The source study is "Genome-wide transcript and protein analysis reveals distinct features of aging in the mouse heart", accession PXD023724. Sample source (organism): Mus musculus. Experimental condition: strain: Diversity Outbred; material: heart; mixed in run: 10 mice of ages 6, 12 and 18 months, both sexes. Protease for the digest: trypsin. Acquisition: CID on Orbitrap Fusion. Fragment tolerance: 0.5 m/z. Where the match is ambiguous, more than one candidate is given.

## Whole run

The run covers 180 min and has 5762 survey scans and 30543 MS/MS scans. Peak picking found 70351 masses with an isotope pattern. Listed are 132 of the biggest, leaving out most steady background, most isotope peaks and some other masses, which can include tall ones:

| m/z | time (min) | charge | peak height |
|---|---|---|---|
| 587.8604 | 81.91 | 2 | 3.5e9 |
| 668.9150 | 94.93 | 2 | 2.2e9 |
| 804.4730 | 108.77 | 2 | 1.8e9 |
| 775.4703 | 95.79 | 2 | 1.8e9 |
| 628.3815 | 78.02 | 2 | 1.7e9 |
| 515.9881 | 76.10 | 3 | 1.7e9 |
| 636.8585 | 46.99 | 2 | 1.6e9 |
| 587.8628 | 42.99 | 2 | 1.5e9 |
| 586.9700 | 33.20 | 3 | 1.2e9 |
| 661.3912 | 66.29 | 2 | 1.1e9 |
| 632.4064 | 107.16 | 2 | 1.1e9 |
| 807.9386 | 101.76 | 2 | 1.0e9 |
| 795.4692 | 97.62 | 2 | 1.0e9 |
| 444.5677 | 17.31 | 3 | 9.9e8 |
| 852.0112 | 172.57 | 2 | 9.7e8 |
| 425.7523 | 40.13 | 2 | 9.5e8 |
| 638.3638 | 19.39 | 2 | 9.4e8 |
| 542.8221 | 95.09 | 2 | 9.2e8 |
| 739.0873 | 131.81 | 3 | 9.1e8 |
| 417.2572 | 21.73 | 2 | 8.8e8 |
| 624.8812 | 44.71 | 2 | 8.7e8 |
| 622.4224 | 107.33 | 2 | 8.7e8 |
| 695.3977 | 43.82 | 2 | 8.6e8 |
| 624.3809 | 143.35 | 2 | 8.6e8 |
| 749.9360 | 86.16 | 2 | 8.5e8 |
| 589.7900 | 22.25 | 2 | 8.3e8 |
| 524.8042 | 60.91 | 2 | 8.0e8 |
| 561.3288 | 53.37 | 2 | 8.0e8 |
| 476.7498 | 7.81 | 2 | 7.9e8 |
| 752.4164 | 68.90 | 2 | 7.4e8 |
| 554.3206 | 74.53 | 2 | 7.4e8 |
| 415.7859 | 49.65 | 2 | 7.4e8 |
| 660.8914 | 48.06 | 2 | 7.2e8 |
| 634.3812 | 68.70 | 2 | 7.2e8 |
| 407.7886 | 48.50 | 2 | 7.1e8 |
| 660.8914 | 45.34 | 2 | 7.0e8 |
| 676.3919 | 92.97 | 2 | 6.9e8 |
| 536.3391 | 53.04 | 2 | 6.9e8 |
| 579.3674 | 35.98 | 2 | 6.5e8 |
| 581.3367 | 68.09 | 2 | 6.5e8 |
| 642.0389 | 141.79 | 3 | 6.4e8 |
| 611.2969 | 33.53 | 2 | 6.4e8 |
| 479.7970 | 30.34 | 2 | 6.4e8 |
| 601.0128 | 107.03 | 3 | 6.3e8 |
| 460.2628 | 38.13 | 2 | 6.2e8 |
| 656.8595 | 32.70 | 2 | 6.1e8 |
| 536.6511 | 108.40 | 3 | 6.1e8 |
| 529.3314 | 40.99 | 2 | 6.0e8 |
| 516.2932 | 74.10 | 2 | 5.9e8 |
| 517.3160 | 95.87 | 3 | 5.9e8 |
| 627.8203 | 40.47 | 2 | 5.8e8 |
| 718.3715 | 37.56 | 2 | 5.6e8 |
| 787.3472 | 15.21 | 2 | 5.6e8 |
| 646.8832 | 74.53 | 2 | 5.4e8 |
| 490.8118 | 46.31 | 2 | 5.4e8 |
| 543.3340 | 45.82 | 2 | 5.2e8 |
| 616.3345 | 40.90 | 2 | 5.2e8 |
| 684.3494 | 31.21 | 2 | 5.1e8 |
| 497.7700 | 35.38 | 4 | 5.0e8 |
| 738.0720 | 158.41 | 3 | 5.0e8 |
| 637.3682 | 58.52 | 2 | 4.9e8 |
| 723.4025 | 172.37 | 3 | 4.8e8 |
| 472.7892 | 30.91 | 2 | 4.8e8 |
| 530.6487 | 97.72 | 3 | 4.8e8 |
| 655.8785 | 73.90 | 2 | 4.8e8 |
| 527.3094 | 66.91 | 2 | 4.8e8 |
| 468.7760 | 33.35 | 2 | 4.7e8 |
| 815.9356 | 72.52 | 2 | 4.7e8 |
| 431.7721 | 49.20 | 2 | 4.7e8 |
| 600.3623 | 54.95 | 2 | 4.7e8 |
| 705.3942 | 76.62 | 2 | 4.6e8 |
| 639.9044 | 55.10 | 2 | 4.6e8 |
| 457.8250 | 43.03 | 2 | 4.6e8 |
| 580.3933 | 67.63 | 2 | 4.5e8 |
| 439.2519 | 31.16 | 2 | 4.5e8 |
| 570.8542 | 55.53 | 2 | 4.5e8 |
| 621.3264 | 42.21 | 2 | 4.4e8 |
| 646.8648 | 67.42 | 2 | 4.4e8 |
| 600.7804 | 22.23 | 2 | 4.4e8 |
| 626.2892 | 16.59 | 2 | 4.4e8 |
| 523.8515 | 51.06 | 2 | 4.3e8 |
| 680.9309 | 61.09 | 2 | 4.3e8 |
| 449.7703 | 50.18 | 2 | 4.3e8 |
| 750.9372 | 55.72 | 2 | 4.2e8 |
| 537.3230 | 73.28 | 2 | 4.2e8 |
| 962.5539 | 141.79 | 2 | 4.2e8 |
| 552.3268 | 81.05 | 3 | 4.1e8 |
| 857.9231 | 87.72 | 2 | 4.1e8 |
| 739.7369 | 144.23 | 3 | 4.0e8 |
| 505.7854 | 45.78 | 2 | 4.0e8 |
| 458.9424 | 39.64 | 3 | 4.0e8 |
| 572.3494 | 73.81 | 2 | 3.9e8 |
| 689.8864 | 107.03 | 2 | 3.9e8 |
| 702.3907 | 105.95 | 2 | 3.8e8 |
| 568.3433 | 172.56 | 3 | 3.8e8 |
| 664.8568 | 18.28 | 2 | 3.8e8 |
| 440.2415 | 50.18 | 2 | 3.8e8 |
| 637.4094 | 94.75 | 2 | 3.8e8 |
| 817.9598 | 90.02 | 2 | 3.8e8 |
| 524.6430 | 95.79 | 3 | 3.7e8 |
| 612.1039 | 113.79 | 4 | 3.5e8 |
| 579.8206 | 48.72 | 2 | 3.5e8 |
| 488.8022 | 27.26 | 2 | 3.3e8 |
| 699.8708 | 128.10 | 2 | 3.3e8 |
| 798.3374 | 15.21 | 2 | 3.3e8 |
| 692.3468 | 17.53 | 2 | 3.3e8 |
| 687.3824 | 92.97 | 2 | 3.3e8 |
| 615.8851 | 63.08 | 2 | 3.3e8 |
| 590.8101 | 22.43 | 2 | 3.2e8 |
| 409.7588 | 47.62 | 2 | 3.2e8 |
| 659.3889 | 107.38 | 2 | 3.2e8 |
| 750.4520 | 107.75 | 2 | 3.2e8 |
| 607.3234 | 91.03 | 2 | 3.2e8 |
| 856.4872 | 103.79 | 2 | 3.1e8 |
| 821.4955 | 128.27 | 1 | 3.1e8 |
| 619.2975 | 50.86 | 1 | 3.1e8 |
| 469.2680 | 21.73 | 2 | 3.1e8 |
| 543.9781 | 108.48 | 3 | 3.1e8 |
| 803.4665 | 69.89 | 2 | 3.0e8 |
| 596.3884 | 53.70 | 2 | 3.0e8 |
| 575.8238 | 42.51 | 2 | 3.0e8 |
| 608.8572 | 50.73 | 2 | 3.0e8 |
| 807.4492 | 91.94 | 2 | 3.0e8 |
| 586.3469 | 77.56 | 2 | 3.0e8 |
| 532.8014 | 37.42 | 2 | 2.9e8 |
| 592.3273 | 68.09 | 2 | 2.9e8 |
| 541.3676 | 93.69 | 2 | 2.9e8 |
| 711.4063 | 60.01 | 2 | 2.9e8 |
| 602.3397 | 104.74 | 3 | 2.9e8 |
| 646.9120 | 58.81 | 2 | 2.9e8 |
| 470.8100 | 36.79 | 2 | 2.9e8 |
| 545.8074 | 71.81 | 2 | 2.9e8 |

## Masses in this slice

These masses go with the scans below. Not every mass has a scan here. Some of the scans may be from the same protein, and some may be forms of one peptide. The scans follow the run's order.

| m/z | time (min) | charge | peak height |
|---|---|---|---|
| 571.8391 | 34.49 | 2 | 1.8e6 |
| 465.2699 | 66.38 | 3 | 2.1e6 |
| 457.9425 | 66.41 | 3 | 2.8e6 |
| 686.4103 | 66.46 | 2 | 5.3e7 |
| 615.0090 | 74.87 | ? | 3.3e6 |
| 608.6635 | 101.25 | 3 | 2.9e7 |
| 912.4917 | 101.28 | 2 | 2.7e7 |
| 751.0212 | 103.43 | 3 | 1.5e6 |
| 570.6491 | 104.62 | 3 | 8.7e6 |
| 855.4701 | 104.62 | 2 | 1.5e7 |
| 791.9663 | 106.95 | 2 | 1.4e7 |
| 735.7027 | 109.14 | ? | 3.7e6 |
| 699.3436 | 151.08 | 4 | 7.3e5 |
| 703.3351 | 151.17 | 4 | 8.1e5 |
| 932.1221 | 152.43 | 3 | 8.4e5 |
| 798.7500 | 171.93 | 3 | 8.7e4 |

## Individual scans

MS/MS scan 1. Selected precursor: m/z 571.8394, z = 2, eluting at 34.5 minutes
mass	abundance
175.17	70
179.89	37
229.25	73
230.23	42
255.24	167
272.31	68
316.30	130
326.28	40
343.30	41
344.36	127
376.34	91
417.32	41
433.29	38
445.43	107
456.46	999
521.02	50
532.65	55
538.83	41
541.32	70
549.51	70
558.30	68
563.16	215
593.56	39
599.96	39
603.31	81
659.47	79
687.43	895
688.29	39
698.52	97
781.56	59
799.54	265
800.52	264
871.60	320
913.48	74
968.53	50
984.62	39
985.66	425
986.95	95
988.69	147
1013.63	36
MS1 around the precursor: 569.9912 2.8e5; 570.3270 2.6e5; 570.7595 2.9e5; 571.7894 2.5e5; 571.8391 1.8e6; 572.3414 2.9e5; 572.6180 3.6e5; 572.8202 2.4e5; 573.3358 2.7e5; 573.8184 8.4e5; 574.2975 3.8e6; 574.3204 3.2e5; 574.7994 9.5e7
Ions assigned:
| m/z | ion |
|---|---|
| 175.17 | y1 +R |
| 272.31 | y2 +P |
| 343.30 | y3 +A |
| 456.46 | y4 +I |
| 698.52 | y6 +IE |
| 799.54 | y7 +T |
| 344.36 | b1 +(tmt)-N |
| 445.43 | b2 +T |
| 558.30 | b3 +I |
| 687.43 | b4 +E |
| 871.60 | b6 +IA |
| 968.53 | b7 +P |
| 255.24 | y2-17 |
| 326.28 | y3-17 |
| 781.56 | y7-18 |
| 541.32 | b3-17 |
| 316.30 | a1 |
| 417.32 | a2 |
| 659.47 | a4 |
| 563.16 | precursor-18^2 |
| 688.29 | b4+i |
Proposed peptides: {"(tmt)-NTIEIAPR": "99%"}
From: Large ribosomal subunit protein bL21m (Mrpl21, Q9D1N9)

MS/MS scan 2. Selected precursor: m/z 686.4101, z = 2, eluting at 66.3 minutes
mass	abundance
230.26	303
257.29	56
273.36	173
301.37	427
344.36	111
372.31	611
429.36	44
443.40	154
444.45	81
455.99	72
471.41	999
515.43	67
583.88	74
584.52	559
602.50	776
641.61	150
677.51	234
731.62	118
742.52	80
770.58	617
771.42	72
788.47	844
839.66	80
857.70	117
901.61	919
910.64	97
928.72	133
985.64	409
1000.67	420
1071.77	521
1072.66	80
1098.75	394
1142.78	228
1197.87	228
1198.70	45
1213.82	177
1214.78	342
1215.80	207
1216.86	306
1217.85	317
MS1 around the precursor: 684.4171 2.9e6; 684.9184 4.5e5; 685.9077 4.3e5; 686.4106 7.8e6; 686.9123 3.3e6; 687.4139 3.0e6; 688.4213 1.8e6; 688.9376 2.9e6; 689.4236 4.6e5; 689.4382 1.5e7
Ions assigned:
| m/z | ion |
|---|---|
| 444.45 | y4 |
| 515.43 | y5 +A |
| 602.50 | y6 +S |
| 731.62 | y7 +E |
| 788.47 | y8 +G |
| 901.61 | y9 +L |
| 1000.67 | y10 +V |
| 1071.77 | y11 +A |
| 301.37 | b1 +(tmt)-A |
| 372.31 | b2 +A |
| 471.41 | b3 +V |
| 584.52 | b4 +L |
| 641.61 | b5 +G |
| 770.58 | b6 +E |
| 857.70 | b7 +S |
| 928.72 | b8 +A |
| 985.64 | b9 +G |
| 1098.75 | b10 +L |
| 1197.87 | b11 +V |
| 257.29 | y2-17 |
| 839.66 | b7-18 |
| 910.64 | b8-18 |
| 273.36 | a1 |
| 344.36 | a2 |
| 443.40 | a3 |
| 742.52 | a6 |
| 677.51 | precursor-18^2 |
| 1072.66 | y11+i |
| 1198.70 | b11+i |
Proposed peptides: {"(tmt)-AAVLGESAGLVR": "99%"}
From: Inter-alpha-trypsin inhibitor heavy chain H1 (Itih1, Q61702)

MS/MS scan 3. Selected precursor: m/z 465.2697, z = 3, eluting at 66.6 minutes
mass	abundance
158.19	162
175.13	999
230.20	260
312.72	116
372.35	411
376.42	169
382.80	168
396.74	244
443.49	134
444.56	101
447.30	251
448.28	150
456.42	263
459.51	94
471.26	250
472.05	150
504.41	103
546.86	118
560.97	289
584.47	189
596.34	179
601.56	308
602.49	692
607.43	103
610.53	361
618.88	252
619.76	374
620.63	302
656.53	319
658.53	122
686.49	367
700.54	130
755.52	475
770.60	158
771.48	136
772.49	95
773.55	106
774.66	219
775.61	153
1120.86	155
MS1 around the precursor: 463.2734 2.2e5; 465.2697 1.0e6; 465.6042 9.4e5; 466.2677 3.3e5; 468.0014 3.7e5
Relative to scan 2, the neutral mass is about 21.98 Da heavier. Shared peaks include that scan's b2, b3, b4 and y6. Shifted by that mass: that scan's b10 to 1120.86.
Ions assigned:
| m/z | ion |
|---|---|
| 175.13 | y1 +R |
| 602.49 | y6 |
| 372.35 | b2 +(tmt)-AA |
| 471.26 | b3 +V |
| 584.47 | b4 +L |
| 504.41 | b9^2 |
| 1120.86 | b10 +L |
| 560.97 | b10^2 |
| 610.53 | b11^2 +V |
| 158.19 | y1-17 |
| 601.56 | b11-18^2 |
| 443.49 | a3 |
| 396.74 | b6^2 or y8-18^2 |
| 459.51 | precursor-18^3 |
Proposed peptides: {"(tmt)-AAVLGESAGLVR with a sodium ion in place of a proton (+21.982 Da) (unlocalised)": "90%"}
From: Inter-alpha-trypsin inhibitor heavy chain H1 (Itih1, Q61702)

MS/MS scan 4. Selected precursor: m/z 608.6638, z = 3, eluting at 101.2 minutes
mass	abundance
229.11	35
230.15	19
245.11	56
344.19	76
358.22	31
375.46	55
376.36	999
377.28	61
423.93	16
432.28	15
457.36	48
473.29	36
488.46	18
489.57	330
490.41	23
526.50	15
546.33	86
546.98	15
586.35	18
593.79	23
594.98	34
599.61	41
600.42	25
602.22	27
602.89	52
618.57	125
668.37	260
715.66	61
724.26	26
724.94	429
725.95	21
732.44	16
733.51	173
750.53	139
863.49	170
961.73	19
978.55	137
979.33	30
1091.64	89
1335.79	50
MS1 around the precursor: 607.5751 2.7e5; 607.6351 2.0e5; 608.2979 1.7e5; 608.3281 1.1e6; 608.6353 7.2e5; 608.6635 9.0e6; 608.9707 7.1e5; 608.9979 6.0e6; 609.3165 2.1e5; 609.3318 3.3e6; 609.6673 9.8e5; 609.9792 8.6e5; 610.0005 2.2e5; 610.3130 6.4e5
Ions assigned:
| m/z | ion |
|---|---|
| 376.36 | y1 +K(tmt) |
| 489.57 | y2 +L |
| 245.11 | y2^2 |
| 618.57 | y3 +E |
| 733.51 | y4 +D |
| 961.73 | y6 +DL |
| 344.19 | b1 +(tmt)-N |
| 750.53 | b5 |
| 863.49 | b6 +I |
| 978.55 | b7 +D |
| 1091.64 | b8 +L |
| 546.33 | b8^2 |
| 1335.79 | b10 +DE |
| 668.37 | b10^2 |
| 724.94 | b11^2 +L |
| 594.98 | b9-18^2 |
| 602.89 | precursor-18^3 |
| 377.28 | y1+i |
| 490.41 | y2+i |
Proposed peptides: {"(tmt)-NADGYIDLDELK(tmt)": "99%"}
From: Troponin C, slow skeletal and cardiac muscles (Tnnc1, P19123)

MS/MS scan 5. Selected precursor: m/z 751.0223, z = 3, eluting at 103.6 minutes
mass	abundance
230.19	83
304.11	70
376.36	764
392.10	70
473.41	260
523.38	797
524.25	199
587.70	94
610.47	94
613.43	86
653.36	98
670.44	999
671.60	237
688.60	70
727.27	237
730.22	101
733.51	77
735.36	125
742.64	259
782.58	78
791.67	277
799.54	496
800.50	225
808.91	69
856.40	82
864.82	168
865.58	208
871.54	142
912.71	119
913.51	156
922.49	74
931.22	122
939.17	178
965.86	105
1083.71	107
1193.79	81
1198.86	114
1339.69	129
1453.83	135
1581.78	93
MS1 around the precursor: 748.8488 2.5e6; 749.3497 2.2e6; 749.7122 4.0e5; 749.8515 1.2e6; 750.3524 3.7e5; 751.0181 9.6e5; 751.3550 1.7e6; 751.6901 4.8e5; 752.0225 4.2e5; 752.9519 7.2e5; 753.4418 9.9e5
Ions assigned:
| m/z | ion |
|---|---|
| 376.36 | y1 +K(tmt) |
| 523.38 | y2 +M(ox) |
| 799.54 | y4 +EF |
| 912.71 | y5 +L |
| 1339.69 | b11 |
| 727.27 | b12^2 +L |
| 864.82 | b14^2 +EF |
| 653.36 | b6-17 or y3-17 |
| 670.44 | y3 or b6 |
| 791.67 | y10^2 or b13^2 |
| 1581.78 | b13 or y10 |
| 524.25 | y2+i |
| 800.50 | y4+i |
Proposed peptides: {"NNDGRIDYDEFLEFM(ox)K(tmt)": "80%"}
From: Troponin C, slow skeletal and cardiac muscles (Tnnc1, P19123), if the peptide is right

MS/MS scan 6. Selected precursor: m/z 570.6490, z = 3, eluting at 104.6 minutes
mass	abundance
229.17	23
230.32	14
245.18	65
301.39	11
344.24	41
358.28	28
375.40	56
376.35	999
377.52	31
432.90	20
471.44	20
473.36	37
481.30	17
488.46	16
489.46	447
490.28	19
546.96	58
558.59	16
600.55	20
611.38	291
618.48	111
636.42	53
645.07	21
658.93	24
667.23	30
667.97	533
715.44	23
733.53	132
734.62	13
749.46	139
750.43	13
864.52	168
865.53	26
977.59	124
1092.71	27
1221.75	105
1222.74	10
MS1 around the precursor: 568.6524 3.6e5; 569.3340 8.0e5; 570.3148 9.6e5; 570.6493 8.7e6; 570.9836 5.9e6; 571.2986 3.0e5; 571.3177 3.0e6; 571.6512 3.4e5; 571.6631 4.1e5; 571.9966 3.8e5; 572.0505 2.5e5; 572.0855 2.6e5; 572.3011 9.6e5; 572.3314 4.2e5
Relative to scan 4, the neutral mass is about 114.04 Da lighter. Recurring here: that scan's y1, y2, y2^2, y3 and y4. Shifted by that mass: scan 4's b5 to 636.42 (b4 here), b6 to 749.46 (b5 here), b7 to 864.52 (b6 here), b8 to 977.59 (b7 here), b10 to 1221.75 (b9 here).
Ions assigned:
| m/z | ion |
|---|---|
| 376.35 | y1 +K(tmt) |
| 489.46 | y2 +L |
| 245.18 | y2^2 |
| 618.48 | y3 +E |
| 733.53 | y4 +D |
| 301.39 | b1 +(tmt)-A |
| 473.36 | b3 +DG |
| 636.42 | b4 +Y |
| 749.46 | b5 +I |
| 375.40 | b5^2 |
| 864.52 | b6 +D |
| 432.90 | b6^2 |
| 977.59 | b7 +L |
| 1092.71 | b8 +D |
| 546.96 | b8^2 |
| 1221.75 | b9 +E |
| 611.38 | b9^2 |
| 667.97 | b10^2 +L |
| 715.44 | y4-18 |
| 658.93 | b10-18^2 |
| 377.52 | y1+i |
| 490.28 | y2+i |
| 734.62 | y4+i |
| 750.43 | b5+i |
| 865.53 | b6+i |
| 1222.74 | b9+i |
Proposed peptides: {"(tmt)-ADGYIDLDELK(tmt)": "99%"}
From: Troponin C, slow skeletal and cardiac muscles (Tnnc1, P19123)

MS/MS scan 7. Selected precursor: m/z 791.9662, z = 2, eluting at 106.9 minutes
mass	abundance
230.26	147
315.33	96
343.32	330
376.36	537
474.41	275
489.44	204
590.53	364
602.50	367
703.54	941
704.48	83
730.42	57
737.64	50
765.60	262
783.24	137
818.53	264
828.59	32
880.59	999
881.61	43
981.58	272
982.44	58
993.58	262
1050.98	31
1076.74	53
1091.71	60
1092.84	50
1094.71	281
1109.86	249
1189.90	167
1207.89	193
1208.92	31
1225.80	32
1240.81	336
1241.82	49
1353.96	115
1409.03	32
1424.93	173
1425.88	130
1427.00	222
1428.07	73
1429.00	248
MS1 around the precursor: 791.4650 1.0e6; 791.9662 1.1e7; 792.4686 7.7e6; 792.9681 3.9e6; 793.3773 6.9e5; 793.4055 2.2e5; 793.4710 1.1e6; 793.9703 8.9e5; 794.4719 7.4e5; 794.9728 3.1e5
Ions assigned:
| m/z | ion |
|---|---|
| 376.36 | y1 +K(tmt) |
| 489.44 | y2 +I |
| 590.53 | y3 +T |
| 703.54 | y4 +I |
| 818.53 | y5 +D |
| 981.58 | y6 +Y |
| 1109.86 | y7 +Q |
| 1240.81 | y8 +M |
| 343.32 | b1 +(tmt)-L |
| 474.41 | b2 +M |
| 602.50 | b3 +Q |
| 765.60 | b4 +Y |
| 880.59 | b5 +D |
| 993.58 | b6 +I |
| 1094.71 | b7 +T |
| 1207.89 | b8 +I |
| 1091.71 | y7-18 |
| 1076.74 | b7-18 |
| 1189.90 | b8-18 |
| 315.33 | a1 |
| 737.64 | a4 |
| 783.24 | precursor-18^2 |
| 704.48 | y4+i |
| 881.61 | b5+i |
| 982.44 | y6+i |
| 1092.84 | y7-18+i |
| 1208.92 | b8+i |
| 1241.82 | y8+i |
Proposed peptides: {"(tmt)-LMQYDITIK(tmt)": "99%"}
From: Inter-alpha-trypsin inhibitor heavy chain H1 (Itih1, Q61702)

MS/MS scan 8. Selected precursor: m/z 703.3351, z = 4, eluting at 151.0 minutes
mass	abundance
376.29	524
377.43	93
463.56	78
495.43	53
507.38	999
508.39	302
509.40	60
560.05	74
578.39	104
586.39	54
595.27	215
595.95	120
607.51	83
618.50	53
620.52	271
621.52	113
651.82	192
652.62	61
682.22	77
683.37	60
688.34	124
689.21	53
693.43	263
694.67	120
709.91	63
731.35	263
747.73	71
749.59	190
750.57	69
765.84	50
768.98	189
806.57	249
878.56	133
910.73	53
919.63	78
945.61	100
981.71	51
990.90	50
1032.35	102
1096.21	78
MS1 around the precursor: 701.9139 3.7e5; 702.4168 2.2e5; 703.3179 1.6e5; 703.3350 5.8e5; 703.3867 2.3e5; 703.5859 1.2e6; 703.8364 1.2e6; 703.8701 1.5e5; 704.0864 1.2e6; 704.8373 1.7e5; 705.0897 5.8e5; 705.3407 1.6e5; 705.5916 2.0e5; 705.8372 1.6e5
Ions assigned:
| m/z | ion |
|---|---|
| 376.29 | y1 +K(tmt) |
| 507.38 | y2 +M |
| 620.52 | y3 +L |
| 878.56 | y5 +EE |
| 945.61 | y14^2 |
| 910.73 | b14^2 |
| 749.59 | y4 or b4 |
Proposed peptides: {"(tmt)-M(ox)MLQATGETITEDDIEELMK(tmt) with a calcium ion in place of two protons (+37.947 Da); the site is not settled": "45%", "(tmt)-MM(ox)LQATGETITEDDIEELMK(tmt) and a calcium ion in place of two protons (+37.947 Da), position not fixed by the fragments": "45%"}
Too few site-determining ions to place the modification firmly.
From: Troponin C, slow skeletal and cardiac muscles (Tnnc1, P19123)

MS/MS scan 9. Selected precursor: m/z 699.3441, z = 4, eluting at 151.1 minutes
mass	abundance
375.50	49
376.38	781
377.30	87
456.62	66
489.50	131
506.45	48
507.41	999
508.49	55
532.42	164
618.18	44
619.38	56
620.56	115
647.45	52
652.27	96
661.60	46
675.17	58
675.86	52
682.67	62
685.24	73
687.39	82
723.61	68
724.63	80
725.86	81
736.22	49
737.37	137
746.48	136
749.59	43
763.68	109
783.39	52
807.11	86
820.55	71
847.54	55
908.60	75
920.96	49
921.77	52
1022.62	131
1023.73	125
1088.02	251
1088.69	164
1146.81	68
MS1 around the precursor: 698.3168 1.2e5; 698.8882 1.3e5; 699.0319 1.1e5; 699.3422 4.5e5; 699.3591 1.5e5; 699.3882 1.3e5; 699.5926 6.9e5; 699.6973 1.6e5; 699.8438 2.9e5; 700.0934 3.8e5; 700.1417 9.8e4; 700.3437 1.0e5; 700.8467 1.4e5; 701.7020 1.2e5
Ions assigned: nothing assigned
Proposed peptides: no confident match

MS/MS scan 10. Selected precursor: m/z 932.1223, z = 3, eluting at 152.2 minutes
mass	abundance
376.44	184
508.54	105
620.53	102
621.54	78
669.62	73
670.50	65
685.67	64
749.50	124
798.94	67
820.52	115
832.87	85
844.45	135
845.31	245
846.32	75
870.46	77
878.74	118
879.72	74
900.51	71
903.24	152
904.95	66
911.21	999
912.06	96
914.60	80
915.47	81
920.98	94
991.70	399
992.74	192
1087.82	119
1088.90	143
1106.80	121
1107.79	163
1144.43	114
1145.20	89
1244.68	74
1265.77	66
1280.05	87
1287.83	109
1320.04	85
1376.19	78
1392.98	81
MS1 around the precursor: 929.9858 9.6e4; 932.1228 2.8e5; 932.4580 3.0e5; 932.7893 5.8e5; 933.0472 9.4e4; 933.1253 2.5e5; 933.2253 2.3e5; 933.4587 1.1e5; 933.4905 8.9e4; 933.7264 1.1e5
Ions assigned:
| m/z | ion |
|---|---|
| 376.44 | y1 +K(tmt) |
| 620.53 | y3 +LM |
| 878.74 | y5 +EE |
| 991.70 | y6 +I |
| 1106.80 | y7 +D |
| 844.45 | y12^2 |
| 1087.82 | y17^2 |
| 1144.43 | y18^2 +L |
| 508.54 | b2 +(tmt)-MM(ox) |
| 820.52 | b5 +LQA |
| 1107.79 | b8 +TGE |
| 845.31 | b13^2 |
| 749.50 | y4 or b4 |
| 879.72 | y5+i |
| 992.74 | y6+i |
Proposed peptides: {"(tmt)-MM(ox)LQATGETITEDDIEELMK(tmt) + a sodium ion in place of a proton (+21.982 Da) (site open)": "50%", "(tmt)-M(ox)MLQATGETITEDDIEELMK(tmt) plus a sodium ion in place of a proton (+21.982 Da), site not determined": "40%"}
Too few site-determining ions to place the modification firmly.
From: Troponin C, slow skeletal and cardiac muscles (Tnnc1, P19123)

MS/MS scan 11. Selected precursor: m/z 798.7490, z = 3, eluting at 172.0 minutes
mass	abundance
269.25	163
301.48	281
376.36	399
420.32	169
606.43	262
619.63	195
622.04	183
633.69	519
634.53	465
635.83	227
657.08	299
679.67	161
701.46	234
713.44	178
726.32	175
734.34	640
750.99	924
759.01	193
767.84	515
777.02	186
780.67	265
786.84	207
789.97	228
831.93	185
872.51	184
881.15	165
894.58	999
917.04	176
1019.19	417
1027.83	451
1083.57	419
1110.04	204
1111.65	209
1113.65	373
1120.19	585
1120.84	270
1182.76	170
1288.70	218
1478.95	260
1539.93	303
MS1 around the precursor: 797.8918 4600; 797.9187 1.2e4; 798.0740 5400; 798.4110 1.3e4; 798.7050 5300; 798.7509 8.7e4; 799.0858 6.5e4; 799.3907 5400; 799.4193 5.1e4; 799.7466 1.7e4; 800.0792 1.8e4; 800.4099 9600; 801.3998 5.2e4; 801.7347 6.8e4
Ions assigned: nothing assigned
Proposed peptides: unassigned

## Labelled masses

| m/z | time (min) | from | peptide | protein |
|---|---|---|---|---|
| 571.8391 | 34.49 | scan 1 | (tmt)-NTIEIAPR | Mrpl21 |
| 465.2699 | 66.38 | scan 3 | (tmt)-AAVLGESAGLVR with a sodium ion in place of a proton (+21.982 Da); the site is not settled | Itih1 |
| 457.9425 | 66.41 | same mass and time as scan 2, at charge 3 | (tmt)-AAVLGESAGLVR | Itih1 |
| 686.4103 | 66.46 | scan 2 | (tmt)-AAVLGESAGLVR | Itih1 |
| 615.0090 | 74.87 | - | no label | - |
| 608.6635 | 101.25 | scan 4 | (tmt)-NADGYIDLDELK(tmt) | Tnnc1 |
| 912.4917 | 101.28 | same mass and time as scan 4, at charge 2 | (tmt)-NADGYIDLDELK(tmt) | Tnnc1 |
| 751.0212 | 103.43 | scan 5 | NNDGRIDYDEFLEFM(ox)K(tmt) (uncertain) | Tnnc1, if the peptide is right |
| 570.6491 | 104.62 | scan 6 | (tmt)-ADGYIDLDELK(tmt) | Tnnc1 |
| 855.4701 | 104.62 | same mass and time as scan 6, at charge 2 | (tmt)-ADGYIDLDELK(tmt) | Tnnc1 |
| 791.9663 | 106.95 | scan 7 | (tmt)-LMQYDITIK(tmt) | Itih1 |
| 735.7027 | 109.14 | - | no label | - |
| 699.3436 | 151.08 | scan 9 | no label | - |
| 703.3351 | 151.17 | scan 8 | (tmt)-M(ox)MLQATGETITEDDIEELMK(tmt) + a calcium ion in place of two protons (+37.947 Da) (site open) (site uncertain) | Tnnc1 |
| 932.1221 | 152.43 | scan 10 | (tmt)-MM(ox)LQATGETITEDDIEELMK(tmt) plus a sodium ion in place of a proton (+21.982 Da), site not determined (site uncertain) | Tnnc1 |
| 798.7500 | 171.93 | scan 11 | no label | - |

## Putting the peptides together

- Scans 2, 3 and 7: 2 peptides of Inter-alpha-trypsin inhibitor heavy chain H1 (Itih1, Q61702). These scans cover residues 123-134 and 169-177 of its 907 residues.
- Scans 4, 6, 8 and 10: 3 peptides of Troponin C, slow skeletal and cardiac muscles (Tnnc1, P19123). These scans cover residues 107-138 of its 161 residues. Scan 5 may belong here too.